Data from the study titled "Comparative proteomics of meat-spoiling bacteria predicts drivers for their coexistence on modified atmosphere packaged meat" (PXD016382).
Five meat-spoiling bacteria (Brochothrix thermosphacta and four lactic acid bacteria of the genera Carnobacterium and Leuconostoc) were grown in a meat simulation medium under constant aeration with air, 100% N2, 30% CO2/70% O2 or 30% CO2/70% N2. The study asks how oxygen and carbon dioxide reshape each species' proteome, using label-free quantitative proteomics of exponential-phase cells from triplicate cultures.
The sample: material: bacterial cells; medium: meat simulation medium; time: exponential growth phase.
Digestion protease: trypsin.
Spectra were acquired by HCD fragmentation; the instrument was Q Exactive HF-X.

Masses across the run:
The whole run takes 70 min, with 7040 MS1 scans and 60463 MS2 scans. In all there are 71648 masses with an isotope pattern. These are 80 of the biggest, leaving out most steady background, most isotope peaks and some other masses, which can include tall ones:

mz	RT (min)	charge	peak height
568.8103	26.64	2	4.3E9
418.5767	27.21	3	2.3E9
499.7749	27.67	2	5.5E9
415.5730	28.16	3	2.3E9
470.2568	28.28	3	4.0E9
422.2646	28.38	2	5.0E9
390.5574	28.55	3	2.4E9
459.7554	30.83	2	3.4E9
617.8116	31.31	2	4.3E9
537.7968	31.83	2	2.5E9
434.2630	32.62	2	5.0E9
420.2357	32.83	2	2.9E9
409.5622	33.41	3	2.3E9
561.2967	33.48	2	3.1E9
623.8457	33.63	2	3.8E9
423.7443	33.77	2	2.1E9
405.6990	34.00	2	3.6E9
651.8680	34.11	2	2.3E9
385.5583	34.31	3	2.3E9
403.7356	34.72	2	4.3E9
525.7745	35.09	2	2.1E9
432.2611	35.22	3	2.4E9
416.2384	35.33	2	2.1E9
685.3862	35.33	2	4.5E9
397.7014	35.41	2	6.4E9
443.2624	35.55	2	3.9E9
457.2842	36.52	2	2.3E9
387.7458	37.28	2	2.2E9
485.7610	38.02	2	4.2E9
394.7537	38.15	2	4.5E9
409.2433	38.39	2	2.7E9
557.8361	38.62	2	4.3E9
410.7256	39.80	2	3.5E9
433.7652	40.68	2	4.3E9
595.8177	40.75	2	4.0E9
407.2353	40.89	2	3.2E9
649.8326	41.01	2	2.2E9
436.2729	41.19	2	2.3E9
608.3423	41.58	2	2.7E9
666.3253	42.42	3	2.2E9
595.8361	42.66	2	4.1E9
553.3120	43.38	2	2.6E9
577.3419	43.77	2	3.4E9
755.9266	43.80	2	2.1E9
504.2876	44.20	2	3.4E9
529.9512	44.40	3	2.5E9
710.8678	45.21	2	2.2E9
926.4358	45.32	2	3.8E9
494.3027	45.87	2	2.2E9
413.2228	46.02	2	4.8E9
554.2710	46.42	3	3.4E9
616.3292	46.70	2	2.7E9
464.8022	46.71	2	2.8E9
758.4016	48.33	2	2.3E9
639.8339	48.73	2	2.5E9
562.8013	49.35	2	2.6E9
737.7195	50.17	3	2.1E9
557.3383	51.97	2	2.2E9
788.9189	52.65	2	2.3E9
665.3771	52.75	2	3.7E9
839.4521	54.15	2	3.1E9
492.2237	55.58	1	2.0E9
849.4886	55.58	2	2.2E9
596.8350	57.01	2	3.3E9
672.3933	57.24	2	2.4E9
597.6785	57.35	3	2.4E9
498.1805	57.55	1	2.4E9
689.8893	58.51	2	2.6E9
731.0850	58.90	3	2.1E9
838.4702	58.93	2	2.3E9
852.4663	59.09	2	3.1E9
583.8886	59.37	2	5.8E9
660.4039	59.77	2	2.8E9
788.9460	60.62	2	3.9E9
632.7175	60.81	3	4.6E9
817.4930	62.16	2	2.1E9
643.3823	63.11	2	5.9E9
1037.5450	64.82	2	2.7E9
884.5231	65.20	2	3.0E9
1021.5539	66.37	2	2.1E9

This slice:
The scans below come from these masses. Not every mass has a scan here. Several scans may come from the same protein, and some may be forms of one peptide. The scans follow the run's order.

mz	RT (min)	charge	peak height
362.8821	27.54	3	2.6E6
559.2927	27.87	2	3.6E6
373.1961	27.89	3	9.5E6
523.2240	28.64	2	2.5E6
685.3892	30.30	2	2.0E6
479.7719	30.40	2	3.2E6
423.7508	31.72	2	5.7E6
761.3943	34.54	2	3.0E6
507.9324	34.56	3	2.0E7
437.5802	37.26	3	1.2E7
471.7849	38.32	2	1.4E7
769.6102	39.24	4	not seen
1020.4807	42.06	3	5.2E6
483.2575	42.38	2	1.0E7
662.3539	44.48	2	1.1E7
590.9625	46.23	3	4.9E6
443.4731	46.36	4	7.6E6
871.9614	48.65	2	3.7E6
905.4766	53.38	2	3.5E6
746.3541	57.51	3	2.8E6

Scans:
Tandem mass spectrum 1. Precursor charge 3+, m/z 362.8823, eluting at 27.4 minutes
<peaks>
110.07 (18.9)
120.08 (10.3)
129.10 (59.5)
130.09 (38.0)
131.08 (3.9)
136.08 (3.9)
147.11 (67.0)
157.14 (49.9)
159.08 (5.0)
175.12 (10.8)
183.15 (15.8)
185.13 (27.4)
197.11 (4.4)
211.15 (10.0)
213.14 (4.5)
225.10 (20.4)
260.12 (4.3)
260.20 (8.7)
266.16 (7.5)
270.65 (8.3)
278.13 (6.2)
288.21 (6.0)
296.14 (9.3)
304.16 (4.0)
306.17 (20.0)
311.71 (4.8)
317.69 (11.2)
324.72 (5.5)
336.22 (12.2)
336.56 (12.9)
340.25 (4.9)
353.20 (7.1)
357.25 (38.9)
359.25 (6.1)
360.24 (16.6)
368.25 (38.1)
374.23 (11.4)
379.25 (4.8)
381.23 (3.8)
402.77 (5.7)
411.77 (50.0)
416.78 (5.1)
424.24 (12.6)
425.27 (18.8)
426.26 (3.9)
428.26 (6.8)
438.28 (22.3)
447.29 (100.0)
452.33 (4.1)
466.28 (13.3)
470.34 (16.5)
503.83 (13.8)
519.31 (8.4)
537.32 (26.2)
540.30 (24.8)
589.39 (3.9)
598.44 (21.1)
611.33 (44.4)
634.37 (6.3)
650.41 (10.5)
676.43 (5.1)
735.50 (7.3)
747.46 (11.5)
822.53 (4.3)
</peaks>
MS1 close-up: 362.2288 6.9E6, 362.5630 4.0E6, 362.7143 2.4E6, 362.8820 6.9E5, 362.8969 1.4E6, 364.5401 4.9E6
Possible sequences:
- KLDAPSGTAVK 60%
Protein: 4-hydroxy-tetrahydrodipicolinate reductase (dapB, A0A291KI08), if the peptide is right
Peak identities:
147.11 → y1
130.09 → y1-NH3
428.26 → b4

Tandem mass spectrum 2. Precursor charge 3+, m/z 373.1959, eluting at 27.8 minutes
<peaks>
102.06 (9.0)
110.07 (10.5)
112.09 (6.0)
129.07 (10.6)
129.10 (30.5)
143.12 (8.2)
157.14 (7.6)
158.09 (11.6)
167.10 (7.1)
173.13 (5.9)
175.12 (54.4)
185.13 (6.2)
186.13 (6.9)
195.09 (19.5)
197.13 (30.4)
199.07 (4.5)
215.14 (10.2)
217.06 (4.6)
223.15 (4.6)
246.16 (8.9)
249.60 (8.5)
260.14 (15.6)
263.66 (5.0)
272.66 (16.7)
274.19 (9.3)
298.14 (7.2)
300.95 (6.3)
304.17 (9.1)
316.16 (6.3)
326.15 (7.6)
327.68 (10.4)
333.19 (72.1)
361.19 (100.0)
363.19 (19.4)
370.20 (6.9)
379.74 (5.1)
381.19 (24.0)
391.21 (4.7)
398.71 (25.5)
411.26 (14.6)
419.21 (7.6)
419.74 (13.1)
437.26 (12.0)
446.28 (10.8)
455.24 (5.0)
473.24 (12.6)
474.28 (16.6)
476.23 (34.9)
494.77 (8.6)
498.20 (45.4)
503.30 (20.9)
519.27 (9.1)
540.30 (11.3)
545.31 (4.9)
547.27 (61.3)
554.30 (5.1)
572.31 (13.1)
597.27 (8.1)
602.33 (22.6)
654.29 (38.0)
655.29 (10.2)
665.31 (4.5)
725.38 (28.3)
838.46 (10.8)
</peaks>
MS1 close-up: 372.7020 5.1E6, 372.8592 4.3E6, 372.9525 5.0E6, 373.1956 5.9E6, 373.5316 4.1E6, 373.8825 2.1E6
Possible sequences:
- EDDRVGISAR 99%
Protein: Cyclic-di-AMP phosphodiesterase (cdnD, A0A1D2KFL5)
Peak identities:
333.19 → y3
175.12 → y1
498.20 → b4-H2O
654.29 → b6-H2O
503.30 → y5
437.26 → y8^2
158.09 → y1-NH3
446.28 → y4
102.06 → a1
246.16 → y2
494.77 → y9^2
249.60 → b4-H2O^2
597.27 → b5-H2O
112.09 → Imm-R-NH3
379.74 → y7^2

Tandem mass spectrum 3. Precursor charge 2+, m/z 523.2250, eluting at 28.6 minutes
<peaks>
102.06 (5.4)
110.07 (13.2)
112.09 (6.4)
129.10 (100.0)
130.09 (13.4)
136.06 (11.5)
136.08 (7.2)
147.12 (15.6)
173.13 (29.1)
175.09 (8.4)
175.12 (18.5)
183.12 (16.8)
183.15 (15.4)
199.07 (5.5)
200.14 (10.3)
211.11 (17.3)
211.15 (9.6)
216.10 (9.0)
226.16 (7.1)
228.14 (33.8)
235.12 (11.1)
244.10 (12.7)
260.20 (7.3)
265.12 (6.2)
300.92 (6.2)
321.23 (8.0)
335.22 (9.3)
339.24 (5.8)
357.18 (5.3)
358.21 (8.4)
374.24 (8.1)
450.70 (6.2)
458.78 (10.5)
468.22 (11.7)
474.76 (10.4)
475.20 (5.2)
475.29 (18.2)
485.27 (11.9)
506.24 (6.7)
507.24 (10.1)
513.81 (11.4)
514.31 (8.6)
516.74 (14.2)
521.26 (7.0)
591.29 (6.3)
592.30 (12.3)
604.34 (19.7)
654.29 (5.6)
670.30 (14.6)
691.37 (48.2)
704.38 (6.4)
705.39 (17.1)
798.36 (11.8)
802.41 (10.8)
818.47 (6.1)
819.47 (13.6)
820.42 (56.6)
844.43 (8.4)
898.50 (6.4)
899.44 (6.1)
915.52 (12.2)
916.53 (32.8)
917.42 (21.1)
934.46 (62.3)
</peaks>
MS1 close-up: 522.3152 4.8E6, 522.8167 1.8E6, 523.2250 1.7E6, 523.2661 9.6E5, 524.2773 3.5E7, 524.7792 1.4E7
Possible sequences: no peptide assigned

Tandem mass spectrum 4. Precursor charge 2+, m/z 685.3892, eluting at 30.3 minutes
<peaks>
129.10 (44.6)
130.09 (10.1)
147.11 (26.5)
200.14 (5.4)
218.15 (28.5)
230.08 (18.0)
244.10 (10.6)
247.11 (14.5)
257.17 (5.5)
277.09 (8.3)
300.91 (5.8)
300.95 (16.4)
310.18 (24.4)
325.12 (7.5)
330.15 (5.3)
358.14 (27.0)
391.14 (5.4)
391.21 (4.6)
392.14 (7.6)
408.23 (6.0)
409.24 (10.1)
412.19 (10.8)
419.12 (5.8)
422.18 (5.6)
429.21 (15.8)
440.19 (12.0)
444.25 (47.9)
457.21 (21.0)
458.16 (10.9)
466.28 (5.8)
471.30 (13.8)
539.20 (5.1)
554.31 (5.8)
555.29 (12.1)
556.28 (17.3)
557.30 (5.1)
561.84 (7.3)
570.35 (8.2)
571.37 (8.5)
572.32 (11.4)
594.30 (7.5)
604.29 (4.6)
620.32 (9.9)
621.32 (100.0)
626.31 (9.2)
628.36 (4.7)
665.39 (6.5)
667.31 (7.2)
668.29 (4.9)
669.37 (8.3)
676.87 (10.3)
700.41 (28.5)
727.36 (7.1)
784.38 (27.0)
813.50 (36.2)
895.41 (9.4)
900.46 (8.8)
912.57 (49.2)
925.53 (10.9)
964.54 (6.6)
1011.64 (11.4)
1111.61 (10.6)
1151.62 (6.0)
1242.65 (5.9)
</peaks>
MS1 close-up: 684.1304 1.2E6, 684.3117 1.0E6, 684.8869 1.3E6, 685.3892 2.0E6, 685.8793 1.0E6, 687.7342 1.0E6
Possible sequences:
- GGDQVVIKQPEAK isolated at M+1 99%
Protein: Cyclic-di-AMP phosphodiesterase (cdnD, A0A1D2KFL5)
Peak identities:
912.57 → y8
444.25 → y4
129.10 → y1-H2O
813.50 → y7
218.15 → y2
700.41 → y6
358.14 → b4
147.11 → y1
457.21 → b5
230.08 → b3
556.28 → b6
429.21 → a5
555.29 → y5-NH3
440.19 → b5-NH3
1011.64 → y9
572.32 → y5
925.53 → b9
130.09 → y1-NH3
669.37 → b7
570.35 → y10^2
561.84 → y10-NH3^2
1151.62 → b11
554.31 → y5-H2O
200.14 → y2-H2O
330.15 → a4

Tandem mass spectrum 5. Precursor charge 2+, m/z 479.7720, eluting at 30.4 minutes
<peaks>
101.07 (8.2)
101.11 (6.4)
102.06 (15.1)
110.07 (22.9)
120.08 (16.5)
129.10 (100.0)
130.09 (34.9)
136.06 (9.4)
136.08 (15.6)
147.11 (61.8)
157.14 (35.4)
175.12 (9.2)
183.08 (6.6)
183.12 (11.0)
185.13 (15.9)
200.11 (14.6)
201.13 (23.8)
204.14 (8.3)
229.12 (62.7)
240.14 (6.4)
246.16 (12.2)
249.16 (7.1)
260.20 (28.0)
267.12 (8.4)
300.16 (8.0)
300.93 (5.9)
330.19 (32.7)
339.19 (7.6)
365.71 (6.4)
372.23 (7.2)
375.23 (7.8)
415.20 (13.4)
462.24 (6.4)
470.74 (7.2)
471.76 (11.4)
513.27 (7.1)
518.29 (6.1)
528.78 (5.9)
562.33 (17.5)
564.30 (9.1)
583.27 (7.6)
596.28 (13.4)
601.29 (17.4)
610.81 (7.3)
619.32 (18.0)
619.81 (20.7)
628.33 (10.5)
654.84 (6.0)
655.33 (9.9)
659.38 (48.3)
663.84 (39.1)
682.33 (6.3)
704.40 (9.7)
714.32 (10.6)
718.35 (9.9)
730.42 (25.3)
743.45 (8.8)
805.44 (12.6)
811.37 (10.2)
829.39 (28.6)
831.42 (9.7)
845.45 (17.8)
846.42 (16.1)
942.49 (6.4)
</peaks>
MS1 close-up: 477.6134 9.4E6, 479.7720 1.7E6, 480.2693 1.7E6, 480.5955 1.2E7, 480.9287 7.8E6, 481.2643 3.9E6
Possible sequences:
- LDAPSGTAVK 99%
Protein: 4-hydroxy-tetrahydrodipicolinate reductase (dapB, A0A291KI08)
Peak identities:
129.10 → y1-H2O
229.12 → b2
147.11 → y1
659.38 → y7
130.09 → y1-NH3
330.19 → y7^2
730.42 → y8
201.13 → a2
845.45 → y9
562.33 → y6
300.16 → b3
513.27 → int(PSGTAV)
101.11 → Imm-K
365.71 → y8^2

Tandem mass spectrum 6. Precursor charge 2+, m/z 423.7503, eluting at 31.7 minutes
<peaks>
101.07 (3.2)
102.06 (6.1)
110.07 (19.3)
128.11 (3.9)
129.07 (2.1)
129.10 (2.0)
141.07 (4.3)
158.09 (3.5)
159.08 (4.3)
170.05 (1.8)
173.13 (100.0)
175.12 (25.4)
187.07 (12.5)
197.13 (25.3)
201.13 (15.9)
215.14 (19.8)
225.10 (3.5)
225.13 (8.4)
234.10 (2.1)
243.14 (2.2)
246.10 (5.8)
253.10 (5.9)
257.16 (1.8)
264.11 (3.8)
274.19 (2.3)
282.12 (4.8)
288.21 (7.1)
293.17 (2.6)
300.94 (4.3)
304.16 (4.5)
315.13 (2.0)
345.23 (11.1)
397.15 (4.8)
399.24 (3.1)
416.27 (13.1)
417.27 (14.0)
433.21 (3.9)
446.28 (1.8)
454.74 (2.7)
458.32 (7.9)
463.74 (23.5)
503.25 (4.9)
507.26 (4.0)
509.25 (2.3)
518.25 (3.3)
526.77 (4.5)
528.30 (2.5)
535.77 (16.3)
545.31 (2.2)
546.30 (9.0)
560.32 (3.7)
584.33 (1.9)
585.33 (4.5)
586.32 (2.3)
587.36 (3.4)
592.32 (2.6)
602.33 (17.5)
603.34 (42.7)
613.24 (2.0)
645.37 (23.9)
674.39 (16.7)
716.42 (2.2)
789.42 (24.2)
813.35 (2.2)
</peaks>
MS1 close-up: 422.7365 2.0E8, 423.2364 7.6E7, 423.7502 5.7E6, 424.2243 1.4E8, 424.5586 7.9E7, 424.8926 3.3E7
Possible sequences:
- TVVIEER isolated at M+1 95%
Protein: Pyrroline-5-carboxylate reductase (proC, A0A1D2LJ51)
Peak identities:
173.13 → a2
175.12 → y1
645.37 → y5
201.13 → b2
102.06 → Imm-E
304.16 → y2
433.21 → y3
158.09 → y1-NH3

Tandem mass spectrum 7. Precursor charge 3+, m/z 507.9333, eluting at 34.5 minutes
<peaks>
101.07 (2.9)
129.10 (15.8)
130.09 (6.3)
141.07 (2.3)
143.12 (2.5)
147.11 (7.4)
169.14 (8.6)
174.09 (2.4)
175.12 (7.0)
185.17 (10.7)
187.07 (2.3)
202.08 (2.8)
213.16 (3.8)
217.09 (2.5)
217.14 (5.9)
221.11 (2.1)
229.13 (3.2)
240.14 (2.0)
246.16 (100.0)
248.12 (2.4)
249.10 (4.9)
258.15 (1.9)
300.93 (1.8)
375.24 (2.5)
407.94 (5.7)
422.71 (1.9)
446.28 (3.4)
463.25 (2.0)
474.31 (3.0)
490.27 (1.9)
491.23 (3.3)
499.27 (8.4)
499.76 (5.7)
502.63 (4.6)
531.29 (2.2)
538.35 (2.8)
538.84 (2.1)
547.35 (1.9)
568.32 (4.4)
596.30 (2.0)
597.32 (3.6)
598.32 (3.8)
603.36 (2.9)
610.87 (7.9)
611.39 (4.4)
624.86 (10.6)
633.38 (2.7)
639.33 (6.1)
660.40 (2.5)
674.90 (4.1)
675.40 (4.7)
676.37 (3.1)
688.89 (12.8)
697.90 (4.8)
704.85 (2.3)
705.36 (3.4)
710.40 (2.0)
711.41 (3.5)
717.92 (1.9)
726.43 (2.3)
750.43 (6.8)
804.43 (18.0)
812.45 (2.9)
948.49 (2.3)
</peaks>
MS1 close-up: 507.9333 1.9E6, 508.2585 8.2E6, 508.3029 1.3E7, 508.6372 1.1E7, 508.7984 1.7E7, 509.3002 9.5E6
Possible sequences:
- LMSEIDKNTDVTR 90%
Protein: Cyclic-di-AMP phosphodiesterase (cdnD, A0A1D2KFL5)
Peak identities:
175.12 → y1
639.33 → y11^2
217.14 → a2
705.36 → y6
375.24 → y3
704.85 → y12^2
948.49 → y8
531.29 → y9^2
490.27 → y4

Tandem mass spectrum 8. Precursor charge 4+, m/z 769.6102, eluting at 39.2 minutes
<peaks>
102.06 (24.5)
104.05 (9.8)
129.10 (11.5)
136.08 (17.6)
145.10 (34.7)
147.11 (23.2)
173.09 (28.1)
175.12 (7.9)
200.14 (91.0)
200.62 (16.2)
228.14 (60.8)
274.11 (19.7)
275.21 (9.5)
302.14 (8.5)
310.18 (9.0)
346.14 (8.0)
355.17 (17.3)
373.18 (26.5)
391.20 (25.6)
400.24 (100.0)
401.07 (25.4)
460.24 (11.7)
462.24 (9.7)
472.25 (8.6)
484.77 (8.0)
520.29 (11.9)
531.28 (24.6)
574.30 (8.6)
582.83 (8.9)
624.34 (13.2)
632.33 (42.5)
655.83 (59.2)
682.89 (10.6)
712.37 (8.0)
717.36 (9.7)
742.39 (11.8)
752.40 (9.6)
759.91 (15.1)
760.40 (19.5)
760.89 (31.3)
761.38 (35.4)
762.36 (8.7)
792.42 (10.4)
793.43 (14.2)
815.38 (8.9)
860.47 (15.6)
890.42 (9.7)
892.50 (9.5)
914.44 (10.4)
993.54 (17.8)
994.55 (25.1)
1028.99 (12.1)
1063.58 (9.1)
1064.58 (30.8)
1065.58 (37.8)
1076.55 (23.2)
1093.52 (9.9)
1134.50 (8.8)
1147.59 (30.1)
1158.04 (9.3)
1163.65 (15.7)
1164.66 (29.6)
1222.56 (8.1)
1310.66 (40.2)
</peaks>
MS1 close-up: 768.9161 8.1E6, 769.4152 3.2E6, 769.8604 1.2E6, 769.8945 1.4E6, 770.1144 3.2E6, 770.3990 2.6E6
Possible sequences:
- TAEM[+15.9949]IAEVRPEHYQGNVDEEETMPGAR 90%
Protein: 4-hydroxy-tetrahydrodipicolinate reductase (dapB, A0A291KI08)
Peak identities:
400.24 → y4
632.33 → y6
761.38 → y7
145.10 → a2
173.09 → b2
531.28 → y5
102.06 → Imm-E
136.08 → Imm-Y
200.62 → y4^2
1028.99 → b18^2
1093.52 → b19^2
104.05 → Imm-M
890.42 → y8
1158.04 → b20^2
815.38 → b21^3
302.14 → b3
1222.56 → b21^2
175.12 → y1
Likely interfering peptide: NIYASEHVYNSIK (2+), giving y1 147.11, b2 228.14, b3 391.20, b4 462.24, y5 624.34, y7 860.47, b8 914.44, y9 1076.55, y10 1147.59, y11 1310.66

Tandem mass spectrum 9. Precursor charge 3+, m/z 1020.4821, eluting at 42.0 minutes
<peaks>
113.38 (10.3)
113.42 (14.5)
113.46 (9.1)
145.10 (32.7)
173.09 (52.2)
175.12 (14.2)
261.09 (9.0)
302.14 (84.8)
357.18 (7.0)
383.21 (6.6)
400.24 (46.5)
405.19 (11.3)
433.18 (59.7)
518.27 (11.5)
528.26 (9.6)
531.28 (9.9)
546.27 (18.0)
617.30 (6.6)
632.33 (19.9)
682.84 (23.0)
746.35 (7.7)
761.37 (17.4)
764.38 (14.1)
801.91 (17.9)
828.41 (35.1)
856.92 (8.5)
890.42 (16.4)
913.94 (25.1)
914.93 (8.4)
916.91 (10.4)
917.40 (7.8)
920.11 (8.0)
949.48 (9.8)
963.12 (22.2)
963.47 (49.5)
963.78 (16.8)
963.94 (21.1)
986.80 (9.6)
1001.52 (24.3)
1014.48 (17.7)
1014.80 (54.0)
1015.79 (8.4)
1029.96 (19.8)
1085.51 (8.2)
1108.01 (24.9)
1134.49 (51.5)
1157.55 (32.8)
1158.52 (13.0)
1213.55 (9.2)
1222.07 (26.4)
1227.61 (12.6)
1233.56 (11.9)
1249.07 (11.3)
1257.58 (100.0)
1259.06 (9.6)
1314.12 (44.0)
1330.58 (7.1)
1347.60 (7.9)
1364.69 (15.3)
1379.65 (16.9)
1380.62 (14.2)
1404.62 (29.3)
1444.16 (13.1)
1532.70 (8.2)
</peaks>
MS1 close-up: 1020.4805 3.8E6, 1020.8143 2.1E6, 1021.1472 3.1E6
Compared with scan 8, this peptide measures about 15.99 Da lighter. Shared peaks include that scan's b2, b3, y1, y4, y5, y6, y7 and y8. Moved by the same mass, divided by the ion's charge: that scan's b19^2 to 1085.51.
Possible sequences:
- TAEMIAEVRPEHYQGNVDEEETMPGAR 99%
Protein: 4-hydroxy-tetrahydrodipicolinate reductase (dapB, A0A291KI08)
Peak identities:
1257.58 → y22^2
302.14 → b3
433.18 → b4
1014.80 → precursor-NH3^3
173.09 → b2
1134.49 → y10
963.47 → b17^2
400.24 → y4
1314.12 → y23^2
828.41 → b14^2
1157.55 → y20^2
145.10 → a2
1404.62 → y13
1222.07 → y21^2
913.94 → b16^2
1108.01 → y19^2
1001.52 → b9
682.84 → b12^2
632.33 → y6
1029.96 → y18^2
546.27 → b5
1014.48 → precursor-H2O^3
761.37 → y7
1379.65 → y24^2
890.42 → y8
1364.69 → b12
175.12 → y1
764.38 → b13^2
1444.16 → y25^2
1227.61 → b11
1233.56 → y11
518.27 → a5
405.19 → a4
1249.07 → y22-NH3^2
916.91 → y16^2
531.28 → y5
528.26 → b5-H2O
986.80 → y26^3
1213.55 → y21-NH3^2
261.09 → int(EM)
856.92 → b15^2
1085.51 → b19^2
1532.70 → y14
920.11 → y24^3
1347.60 → y12
746.35 → b7
1330.58 → b23^2
383.21 → y4-NH3
617.30 → b6

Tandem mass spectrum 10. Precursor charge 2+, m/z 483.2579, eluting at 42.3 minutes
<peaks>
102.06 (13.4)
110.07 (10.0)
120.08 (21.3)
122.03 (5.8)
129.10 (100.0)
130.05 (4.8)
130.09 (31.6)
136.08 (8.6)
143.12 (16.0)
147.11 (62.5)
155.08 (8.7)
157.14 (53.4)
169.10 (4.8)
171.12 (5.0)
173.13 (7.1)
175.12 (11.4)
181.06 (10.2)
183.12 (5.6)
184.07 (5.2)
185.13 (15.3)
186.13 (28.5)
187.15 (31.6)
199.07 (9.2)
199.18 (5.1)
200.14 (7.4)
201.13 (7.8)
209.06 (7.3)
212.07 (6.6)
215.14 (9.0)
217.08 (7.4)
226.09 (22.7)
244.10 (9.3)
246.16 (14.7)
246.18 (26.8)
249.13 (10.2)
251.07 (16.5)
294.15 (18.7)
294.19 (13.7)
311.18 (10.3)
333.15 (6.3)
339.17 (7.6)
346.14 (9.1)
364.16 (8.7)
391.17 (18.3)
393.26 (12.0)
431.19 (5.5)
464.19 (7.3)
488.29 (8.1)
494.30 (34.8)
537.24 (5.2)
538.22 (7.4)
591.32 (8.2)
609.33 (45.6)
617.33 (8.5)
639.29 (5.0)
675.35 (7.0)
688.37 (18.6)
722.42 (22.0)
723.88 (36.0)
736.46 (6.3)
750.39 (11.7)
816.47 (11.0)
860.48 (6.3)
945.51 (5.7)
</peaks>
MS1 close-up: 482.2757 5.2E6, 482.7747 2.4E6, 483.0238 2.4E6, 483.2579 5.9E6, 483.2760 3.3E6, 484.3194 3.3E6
Possible sequences:
- ENLDTFVK 99%
Protein: Cyclic-di-AMP phosphodiesterase (cdnD, A0A1D2KFL5)
Peak identities:
129.10 → y1-H2O
147.11 → y1
609.33 → y5
494.30 → y4
130.09 → y1-NH3
246.18 → y2
226.09 → b2-H2O
722.42 → y6
120.08 → Imm-F
102.06 → a1
393.26 → y3
244.10 → b2
346.14 → int(DTF-H2O)
364.16 → int(DTF)
591.32 → y5-H2O
339.17 → b3-H2O

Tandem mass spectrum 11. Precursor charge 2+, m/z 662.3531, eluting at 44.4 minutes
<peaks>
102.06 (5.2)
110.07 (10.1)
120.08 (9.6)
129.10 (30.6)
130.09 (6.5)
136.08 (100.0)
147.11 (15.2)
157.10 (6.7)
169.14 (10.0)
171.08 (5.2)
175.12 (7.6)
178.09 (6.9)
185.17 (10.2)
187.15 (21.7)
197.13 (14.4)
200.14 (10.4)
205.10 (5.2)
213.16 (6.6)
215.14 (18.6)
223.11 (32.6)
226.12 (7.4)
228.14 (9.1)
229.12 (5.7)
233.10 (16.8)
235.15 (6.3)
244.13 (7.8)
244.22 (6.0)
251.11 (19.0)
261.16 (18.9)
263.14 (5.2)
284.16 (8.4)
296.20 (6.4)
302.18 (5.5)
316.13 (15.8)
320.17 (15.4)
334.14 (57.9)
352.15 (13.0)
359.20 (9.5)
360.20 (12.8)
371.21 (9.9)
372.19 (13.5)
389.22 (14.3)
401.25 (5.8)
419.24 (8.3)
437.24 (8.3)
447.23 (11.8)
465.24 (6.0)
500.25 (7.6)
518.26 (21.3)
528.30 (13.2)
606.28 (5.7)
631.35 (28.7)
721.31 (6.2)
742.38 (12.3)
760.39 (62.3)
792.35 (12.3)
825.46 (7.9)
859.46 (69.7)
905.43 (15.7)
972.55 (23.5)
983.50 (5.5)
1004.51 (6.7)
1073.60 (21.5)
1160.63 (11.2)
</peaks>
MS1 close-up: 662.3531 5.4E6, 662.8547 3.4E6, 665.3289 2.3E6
Possible sequences:
- YSTLVELEQNK 99%
Protein: Cyclic-di-AMP phosphodiesterase (cdnD, A0A1D2KFL5)
Peak identities:
136.08 → Imm-Y
859.46 → y7
760.39 → y6
334.14 → b3-H2O
223.11 → a2
129.10 → y1-H2O
631.35 → y5
972.55 → y8
187.15 → int(TL-CO)
1073.60 → y9
518.26 → y4
251.11 → b2
261.16 → y2
215.14 → int(TL)
233.10 → b2-H2O
147.11 → y1
197.13 → int(TL-H2O)
389.22 → y3
372.19 → y3-NH3
528.30 → y9-H2O^2
352.15 → b3
742.38 → y6-H2O
447.23 → b4-H2O
1160.63 → y10
185.17 → int(LV-CO)
371.21 → y3-H2O
284.16 → int(STL-H2O)
437.24 → a4
244.13 → y2-NH3
500.25 → y4-H2O
213.16 → int(LV)
130.09 → y1-NH3
465.24 → b4
401.25 → int(STLV)
229.12 → int(VE)
302.18 → int(STL)
102.06 → Imm-E

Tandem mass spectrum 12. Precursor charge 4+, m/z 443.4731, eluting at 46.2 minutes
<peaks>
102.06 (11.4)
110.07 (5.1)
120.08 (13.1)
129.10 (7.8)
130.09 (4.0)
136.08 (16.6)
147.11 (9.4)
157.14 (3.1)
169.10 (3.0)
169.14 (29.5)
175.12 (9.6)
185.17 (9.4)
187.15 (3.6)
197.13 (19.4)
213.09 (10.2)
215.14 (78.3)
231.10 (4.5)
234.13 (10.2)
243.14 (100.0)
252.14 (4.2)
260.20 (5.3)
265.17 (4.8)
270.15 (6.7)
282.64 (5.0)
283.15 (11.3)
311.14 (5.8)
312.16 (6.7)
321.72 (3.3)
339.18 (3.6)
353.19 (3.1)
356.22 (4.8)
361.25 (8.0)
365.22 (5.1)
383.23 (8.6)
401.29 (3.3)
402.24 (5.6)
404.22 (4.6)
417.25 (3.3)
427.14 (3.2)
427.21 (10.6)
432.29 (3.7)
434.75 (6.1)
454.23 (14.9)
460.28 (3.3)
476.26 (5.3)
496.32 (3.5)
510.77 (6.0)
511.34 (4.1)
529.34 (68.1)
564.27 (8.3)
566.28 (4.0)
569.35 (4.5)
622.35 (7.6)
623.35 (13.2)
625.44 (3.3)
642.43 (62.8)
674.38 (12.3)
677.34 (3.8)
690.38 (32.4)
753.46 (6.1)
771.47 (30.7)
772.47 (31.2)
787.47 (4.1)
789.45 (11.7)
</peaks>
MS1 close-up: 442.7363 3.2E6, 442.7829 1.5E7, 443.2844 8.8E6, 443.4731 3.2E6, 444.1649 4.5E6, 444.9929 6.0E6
Possible sequences:
- YFPDVEITELHHDR 90%
Protein: 4-hydroxy-tetrahydrodipicolinate reductase (dapB, A0A291KI08)
Peak identities:
136.08 → Imm-Y
454.23 → y7^2
120.08 → Imm-F
102.06 → Imm-E
283.15 → a2
427.21 → y3
175.12 → y1
564.27 → y4
510.77 → y8^2
311.14 → b2
110.07 → Imm-H
282.64 → y4^2
566.28 → y9-H2O^2
Likely interfering peptide: IELPATLK (2+), giving y1 147.11, b2 243.14, y2 260.20, b3 356.22, y3 361.25, y4 432.29, y5 529.34, y6 642.43, y7 771.47

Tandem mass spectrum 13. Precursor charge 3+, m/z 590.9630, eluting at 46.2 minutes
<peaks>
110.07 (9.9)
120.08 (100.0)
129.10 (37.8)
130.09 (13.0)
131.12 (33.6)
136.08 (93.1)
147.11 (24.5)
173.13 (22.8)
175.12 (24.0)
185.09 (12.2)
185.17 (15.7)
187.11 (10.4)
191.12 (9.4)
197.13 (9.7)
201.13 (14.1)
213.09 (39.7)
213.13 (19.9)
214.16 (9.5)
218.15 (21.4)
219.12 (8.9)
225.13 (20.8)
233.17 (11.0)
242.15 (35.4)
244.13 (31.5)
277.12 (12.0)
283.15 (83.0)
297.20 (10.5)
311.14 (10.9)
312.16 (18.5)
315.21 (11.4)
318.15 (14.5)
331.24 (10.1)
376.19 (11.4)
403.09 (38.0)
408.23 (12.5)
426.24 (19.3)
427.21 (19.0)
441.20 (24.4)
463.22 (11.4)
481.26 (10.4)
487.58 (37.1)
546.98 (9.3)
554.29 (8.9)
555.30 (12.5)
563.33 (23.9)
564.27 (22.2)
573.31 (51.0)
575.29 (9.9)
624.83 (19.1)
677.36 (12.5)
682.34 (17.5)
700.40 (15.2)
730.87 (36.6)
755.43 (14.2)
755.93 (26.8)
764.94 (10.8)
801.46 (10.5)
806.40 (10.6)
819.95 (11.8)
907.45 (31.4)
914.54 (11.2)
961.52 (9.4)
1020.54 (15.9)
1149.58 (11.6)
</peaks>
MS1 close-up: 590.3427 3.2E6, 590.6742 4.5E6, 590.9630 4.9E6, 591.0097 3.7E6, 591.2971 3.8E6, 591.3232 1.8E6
The same neutral mass as scan 12, at another charge and at about the same time. Shared peaks include that scan's b2, y1, y3 and y4.
Possible sequences:
- YFPDVEITELHHDR 99%
Protein: 4-hydroxy-tetrahydrodipicolinate reductase (dapB, A0A291KI08)
Peak identities:
120.08 → Imm-F
136.08 → Imm-Y
283.15 → a2
487.58 → y12^3
730.87 → y12^2
907.45 → y7
441.20 → int(PDVE)
175.12 → y1
564.27 → y4
624.83 → y10^2
427.21 → y3
312.16 → int(PDV)
682.34 → y11^2
1020.54 → y8
677.36 → y5
1149.58 → y9
311.14 → b2
806.40 → y6
110.07 → Imm-H
575.29 → y9^2
554.29 → int(PDVEI)

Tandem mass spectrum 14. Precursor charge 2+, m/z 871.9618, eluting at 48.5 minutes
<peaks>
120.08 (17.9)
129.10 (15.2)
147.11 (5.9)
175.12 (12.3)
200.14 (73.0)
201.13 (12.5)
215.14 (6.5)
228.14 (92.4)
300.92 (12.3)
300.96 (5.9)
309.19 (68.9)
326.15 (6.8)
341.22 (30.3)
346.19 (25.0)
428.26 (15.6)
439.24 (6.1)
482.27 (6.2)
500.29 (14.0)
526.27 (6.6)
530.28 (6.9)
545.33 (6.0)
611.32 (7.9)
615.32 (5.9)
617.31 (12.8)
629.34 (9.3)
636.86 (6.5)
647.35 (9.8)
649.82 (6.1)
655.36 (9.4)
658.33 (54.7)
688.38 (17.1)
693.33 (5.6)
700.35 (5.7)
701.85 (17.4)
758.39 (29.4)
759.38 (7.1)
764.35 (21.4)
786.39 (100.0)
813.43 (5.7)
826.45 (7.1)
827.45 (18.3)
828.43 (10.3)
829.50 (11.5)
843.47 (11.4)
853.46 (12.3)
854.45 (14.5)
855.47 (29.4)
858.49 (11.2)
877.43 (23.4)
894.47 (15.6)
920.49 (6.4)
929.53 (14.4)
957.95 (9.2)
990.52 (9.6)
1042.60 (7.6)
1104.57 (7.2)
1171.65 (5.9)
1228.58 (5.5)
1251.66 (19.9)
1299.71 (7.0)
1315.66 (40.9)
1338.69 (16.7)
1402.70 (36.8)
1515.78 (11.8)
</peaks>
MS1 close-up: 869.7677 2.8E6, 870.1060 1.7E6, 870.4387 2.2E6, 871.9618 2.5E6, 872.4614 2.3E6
Possible sequences:
- NIISPNNLIM[+15.9949]SGGSGPR 99%
Protein: Pyrroline-5-carboxylate reductase (proC, A0A1D2LJ51)
Peak identities:
228.14 → b2
200.14 → a2
658.33 → y13^2
1315.66 → y13
1402.70 → y14
341.22 → b3
758.39 → y15^2
877.43 → y9
764.35 → y8
1251.66 → y13-CH4SO
701.85 → y14^2
1338.69 → y14-CH4SO
428.26 → b4
617.31 → y7
201.13 → int(IS)
175.12 → y1
1515.78 → y15
990.52 → y10
530.28 → y6
326.15 → int(PNN)
439.24 → int(PNNL)
649.82 → y13-NH3^2
700.35 → y8-CH4SO

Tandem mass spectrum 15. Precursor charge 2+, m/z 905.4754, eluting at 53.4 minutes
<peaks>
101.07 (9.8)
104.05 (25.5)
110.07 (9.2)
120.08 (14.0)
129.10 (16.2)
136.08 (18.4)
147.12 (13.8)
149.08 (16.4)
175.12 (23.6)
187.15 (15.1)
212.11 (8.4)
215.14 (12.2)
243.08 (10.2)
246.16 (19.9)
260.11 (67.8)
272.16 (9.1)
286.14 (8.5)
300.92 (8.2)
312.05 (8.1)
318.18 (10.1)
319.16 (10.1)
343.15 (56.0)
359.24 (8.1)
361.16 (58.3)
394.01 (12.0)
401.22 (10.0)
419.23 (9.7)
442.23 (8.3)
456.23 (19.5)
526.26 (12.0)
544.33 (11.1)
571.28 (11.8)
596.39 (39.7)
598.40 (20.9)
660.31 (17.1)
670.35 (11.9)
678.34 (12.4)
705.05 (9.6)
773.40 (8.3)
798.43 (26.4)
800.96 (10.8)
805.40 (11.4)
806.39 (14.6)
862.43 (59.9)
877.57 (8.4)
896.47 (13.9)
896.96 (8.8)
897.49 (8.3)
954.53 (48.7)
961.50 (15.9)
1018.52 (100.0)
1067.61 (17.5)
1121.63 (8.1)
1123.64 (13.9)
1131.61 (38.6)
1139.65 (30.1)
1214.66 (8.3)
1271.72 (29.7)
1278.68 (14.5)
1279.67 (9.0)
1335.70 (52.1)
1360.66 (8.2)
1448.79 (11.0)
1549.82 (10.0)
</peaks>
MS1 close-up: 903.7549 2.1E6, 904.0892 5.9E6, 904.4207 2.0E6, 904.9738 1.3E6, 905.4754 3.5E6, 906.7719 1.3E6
Possible sequences:
- MQTIGFIGVGNM[+15.9949]GGAIAR isolated at M+1 99%
Protein: Pyrroline-5-carboxylate reductase (proC, A0A1D2LJ51)
Peak identities:
1018.52 → y11
260.11 → b2
862.43 → y9
361.16 → b3
343.15 → b3-H2O
1335.70 → y14
954.53 → y11-CH4SO
1131.61 → y12
798.43 → y9-CH4SO
104.05 → Imm-M
175.12 → y1
246.16 → y2
456.23 → b4-H2O
1067.61 → y12-CH4SO
961.50 → y10
187.15 → int(TI-CO)
1278.68 → y13
120.08 → Imm-F
678.34 → b6
215.14 → int(TI)
805.40 → y8
544.33 → y6
1448.79 → y15
243.08 → b2-NH3
318.18 → int(IGF)
101.07 → Imm-Q
419.23 → int(TIGF)
272.16 → int(TIG)
773.40 → b7-H2O
359.24 → y3

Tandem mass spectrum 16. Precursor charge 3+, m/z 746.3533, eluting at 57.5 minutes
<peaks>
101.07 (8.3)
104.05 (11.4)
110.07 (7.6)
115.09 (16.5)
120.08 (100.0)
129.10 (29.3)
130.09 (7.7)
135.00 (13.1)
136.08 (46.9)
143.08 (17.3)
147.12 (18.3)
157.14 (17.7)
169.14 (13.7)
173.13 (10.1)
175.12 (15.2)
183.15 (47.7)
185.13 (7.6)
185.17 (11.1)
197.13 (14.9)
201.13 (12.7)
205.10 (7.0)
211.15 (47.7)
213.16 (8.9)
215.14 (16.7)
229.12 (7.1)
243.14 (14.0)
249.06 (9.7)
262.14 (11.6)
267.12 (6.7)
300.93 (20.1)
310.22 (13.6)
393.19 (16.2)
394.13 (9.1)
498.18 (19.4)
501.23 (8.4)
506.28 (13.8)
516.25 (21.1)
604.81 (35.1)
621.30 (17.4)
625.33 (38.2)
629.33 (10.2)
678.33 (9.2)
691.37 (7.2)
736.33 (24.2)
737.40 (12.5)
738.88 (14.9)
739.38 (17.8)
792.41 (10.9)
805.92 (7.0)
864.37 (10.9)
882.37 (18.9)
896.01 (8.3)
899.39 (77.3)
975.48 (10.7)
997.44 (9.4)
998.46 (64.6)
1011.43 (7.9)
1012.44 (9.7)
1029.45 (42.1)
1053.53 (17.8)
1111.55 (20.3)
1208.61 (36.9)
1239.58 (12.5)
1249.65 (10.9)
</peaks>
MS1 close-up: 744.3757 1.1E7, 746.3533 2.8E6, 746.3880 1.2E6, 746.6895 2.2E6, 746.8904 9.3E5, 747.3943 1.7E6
Possible sequences:
- MKENYDTFPLVYDDLMDK 99%
Protein: Class I SAM-dependent methyltransferase (yqeM, A0A1D2LZ68)
Peak identities:
120.08 → Imm-F
899.39 → y7
998.46 → y8
211.15 → int(PL)
183.15 → int(PL-CO)
136.08 → Imm-Y
1029.45 → b8
1208.61 → y10
604.81 → y10^2
129.10 → y1-H2O
736.33 → y6
1111.55 → y9
882.37 → b7
147.12 → y1
621.30 → y5
393.19 → y3
310.22 → int(PLV)
201.13 → int(DL-CO)
1239.58 → b10
262.14 → y2
104.05 → Imm-M
185.17 → int(LV-CO)
864.37 → b7-H2O
1012.44 → b8-H2O isotope
394.13 → int(YDD)
213.16 → int(LV)
1011.43 → b8-H2O
130.09 → y1-NH3
229.12 → int(DL)

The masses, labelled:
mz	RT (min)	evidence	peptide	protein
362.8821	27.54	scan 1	KLDAPSGTAVK (uncertain)	dapB, if the peptide is right
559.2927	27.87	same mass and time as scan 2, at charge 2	EDDRVGISAR	cdnD
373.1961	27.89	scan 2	EDDRVGISAR	cdnD
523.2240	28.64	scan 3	unknown	-
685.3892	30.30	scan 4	GGDQVVIKQPEAK isolated at M+1	cdnD
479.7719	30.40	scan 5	LDAPSGTAVK	dapB
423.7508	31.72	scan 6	TVVIEER isolated at M+1	proC
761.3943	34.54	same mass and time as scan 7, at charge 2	LMSEIDKNTDVTR	cdnD
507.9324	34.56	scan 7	LMSEIDKNTDVTR	cdnD
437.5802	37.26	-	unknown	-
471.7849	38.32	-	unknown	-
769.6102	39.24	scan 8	TAEM[+15.9949]IAEVRPEHYQGNVDEEETMPGAR	dapB
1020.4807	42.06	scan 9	TAEMIAEVRPEHYQGNVDEEETMPGAR	dapB
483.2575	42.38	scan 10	ENLDTFVK	cdnD
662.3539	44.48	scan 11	YSTLVELEQNK	cdnD
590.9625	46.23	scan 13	YFPDVEITELHHDR	dapB
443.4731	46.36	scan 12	YFPDVEITELHHDR	dapB
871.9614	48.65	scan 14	NIISPNNLIM[+15.9949]SGGSGPR	proC
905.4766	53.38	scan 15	MQTIGFIGVGNM[+15.9949]GGAIAR isolated at M+1	proC
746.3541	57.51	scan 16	MKENYDTFPLVYDDLMDK	yqeM

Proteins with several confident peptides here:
- Scans 2, 4, 7, 10 and 11: 5 peptides of Cyclic-di-AMP phosphodiesterase (cdnD, A0A1D2KFL5). These scans cover residues 235-245, 294-306, 388-400, 538-545 and 599-608 of its 659 residues.
- Scans 5, 8, 9, 12 and 13: 3 peptides of 4-hydroxy-tetrahydrodipicolinate reductase (dapB, A0A291KI08). These scans cover residues 146-159 and 161-197 of its 267 residues. Scan 1 may belong here too.
- Scans 6, 14 and 15: 3 peptides of Pyrroline-5-carboxylate reductase (proC, A0A1D2LJ51). These scans cover residues 1-18, 24-40 and 157-163 of its 265 residues.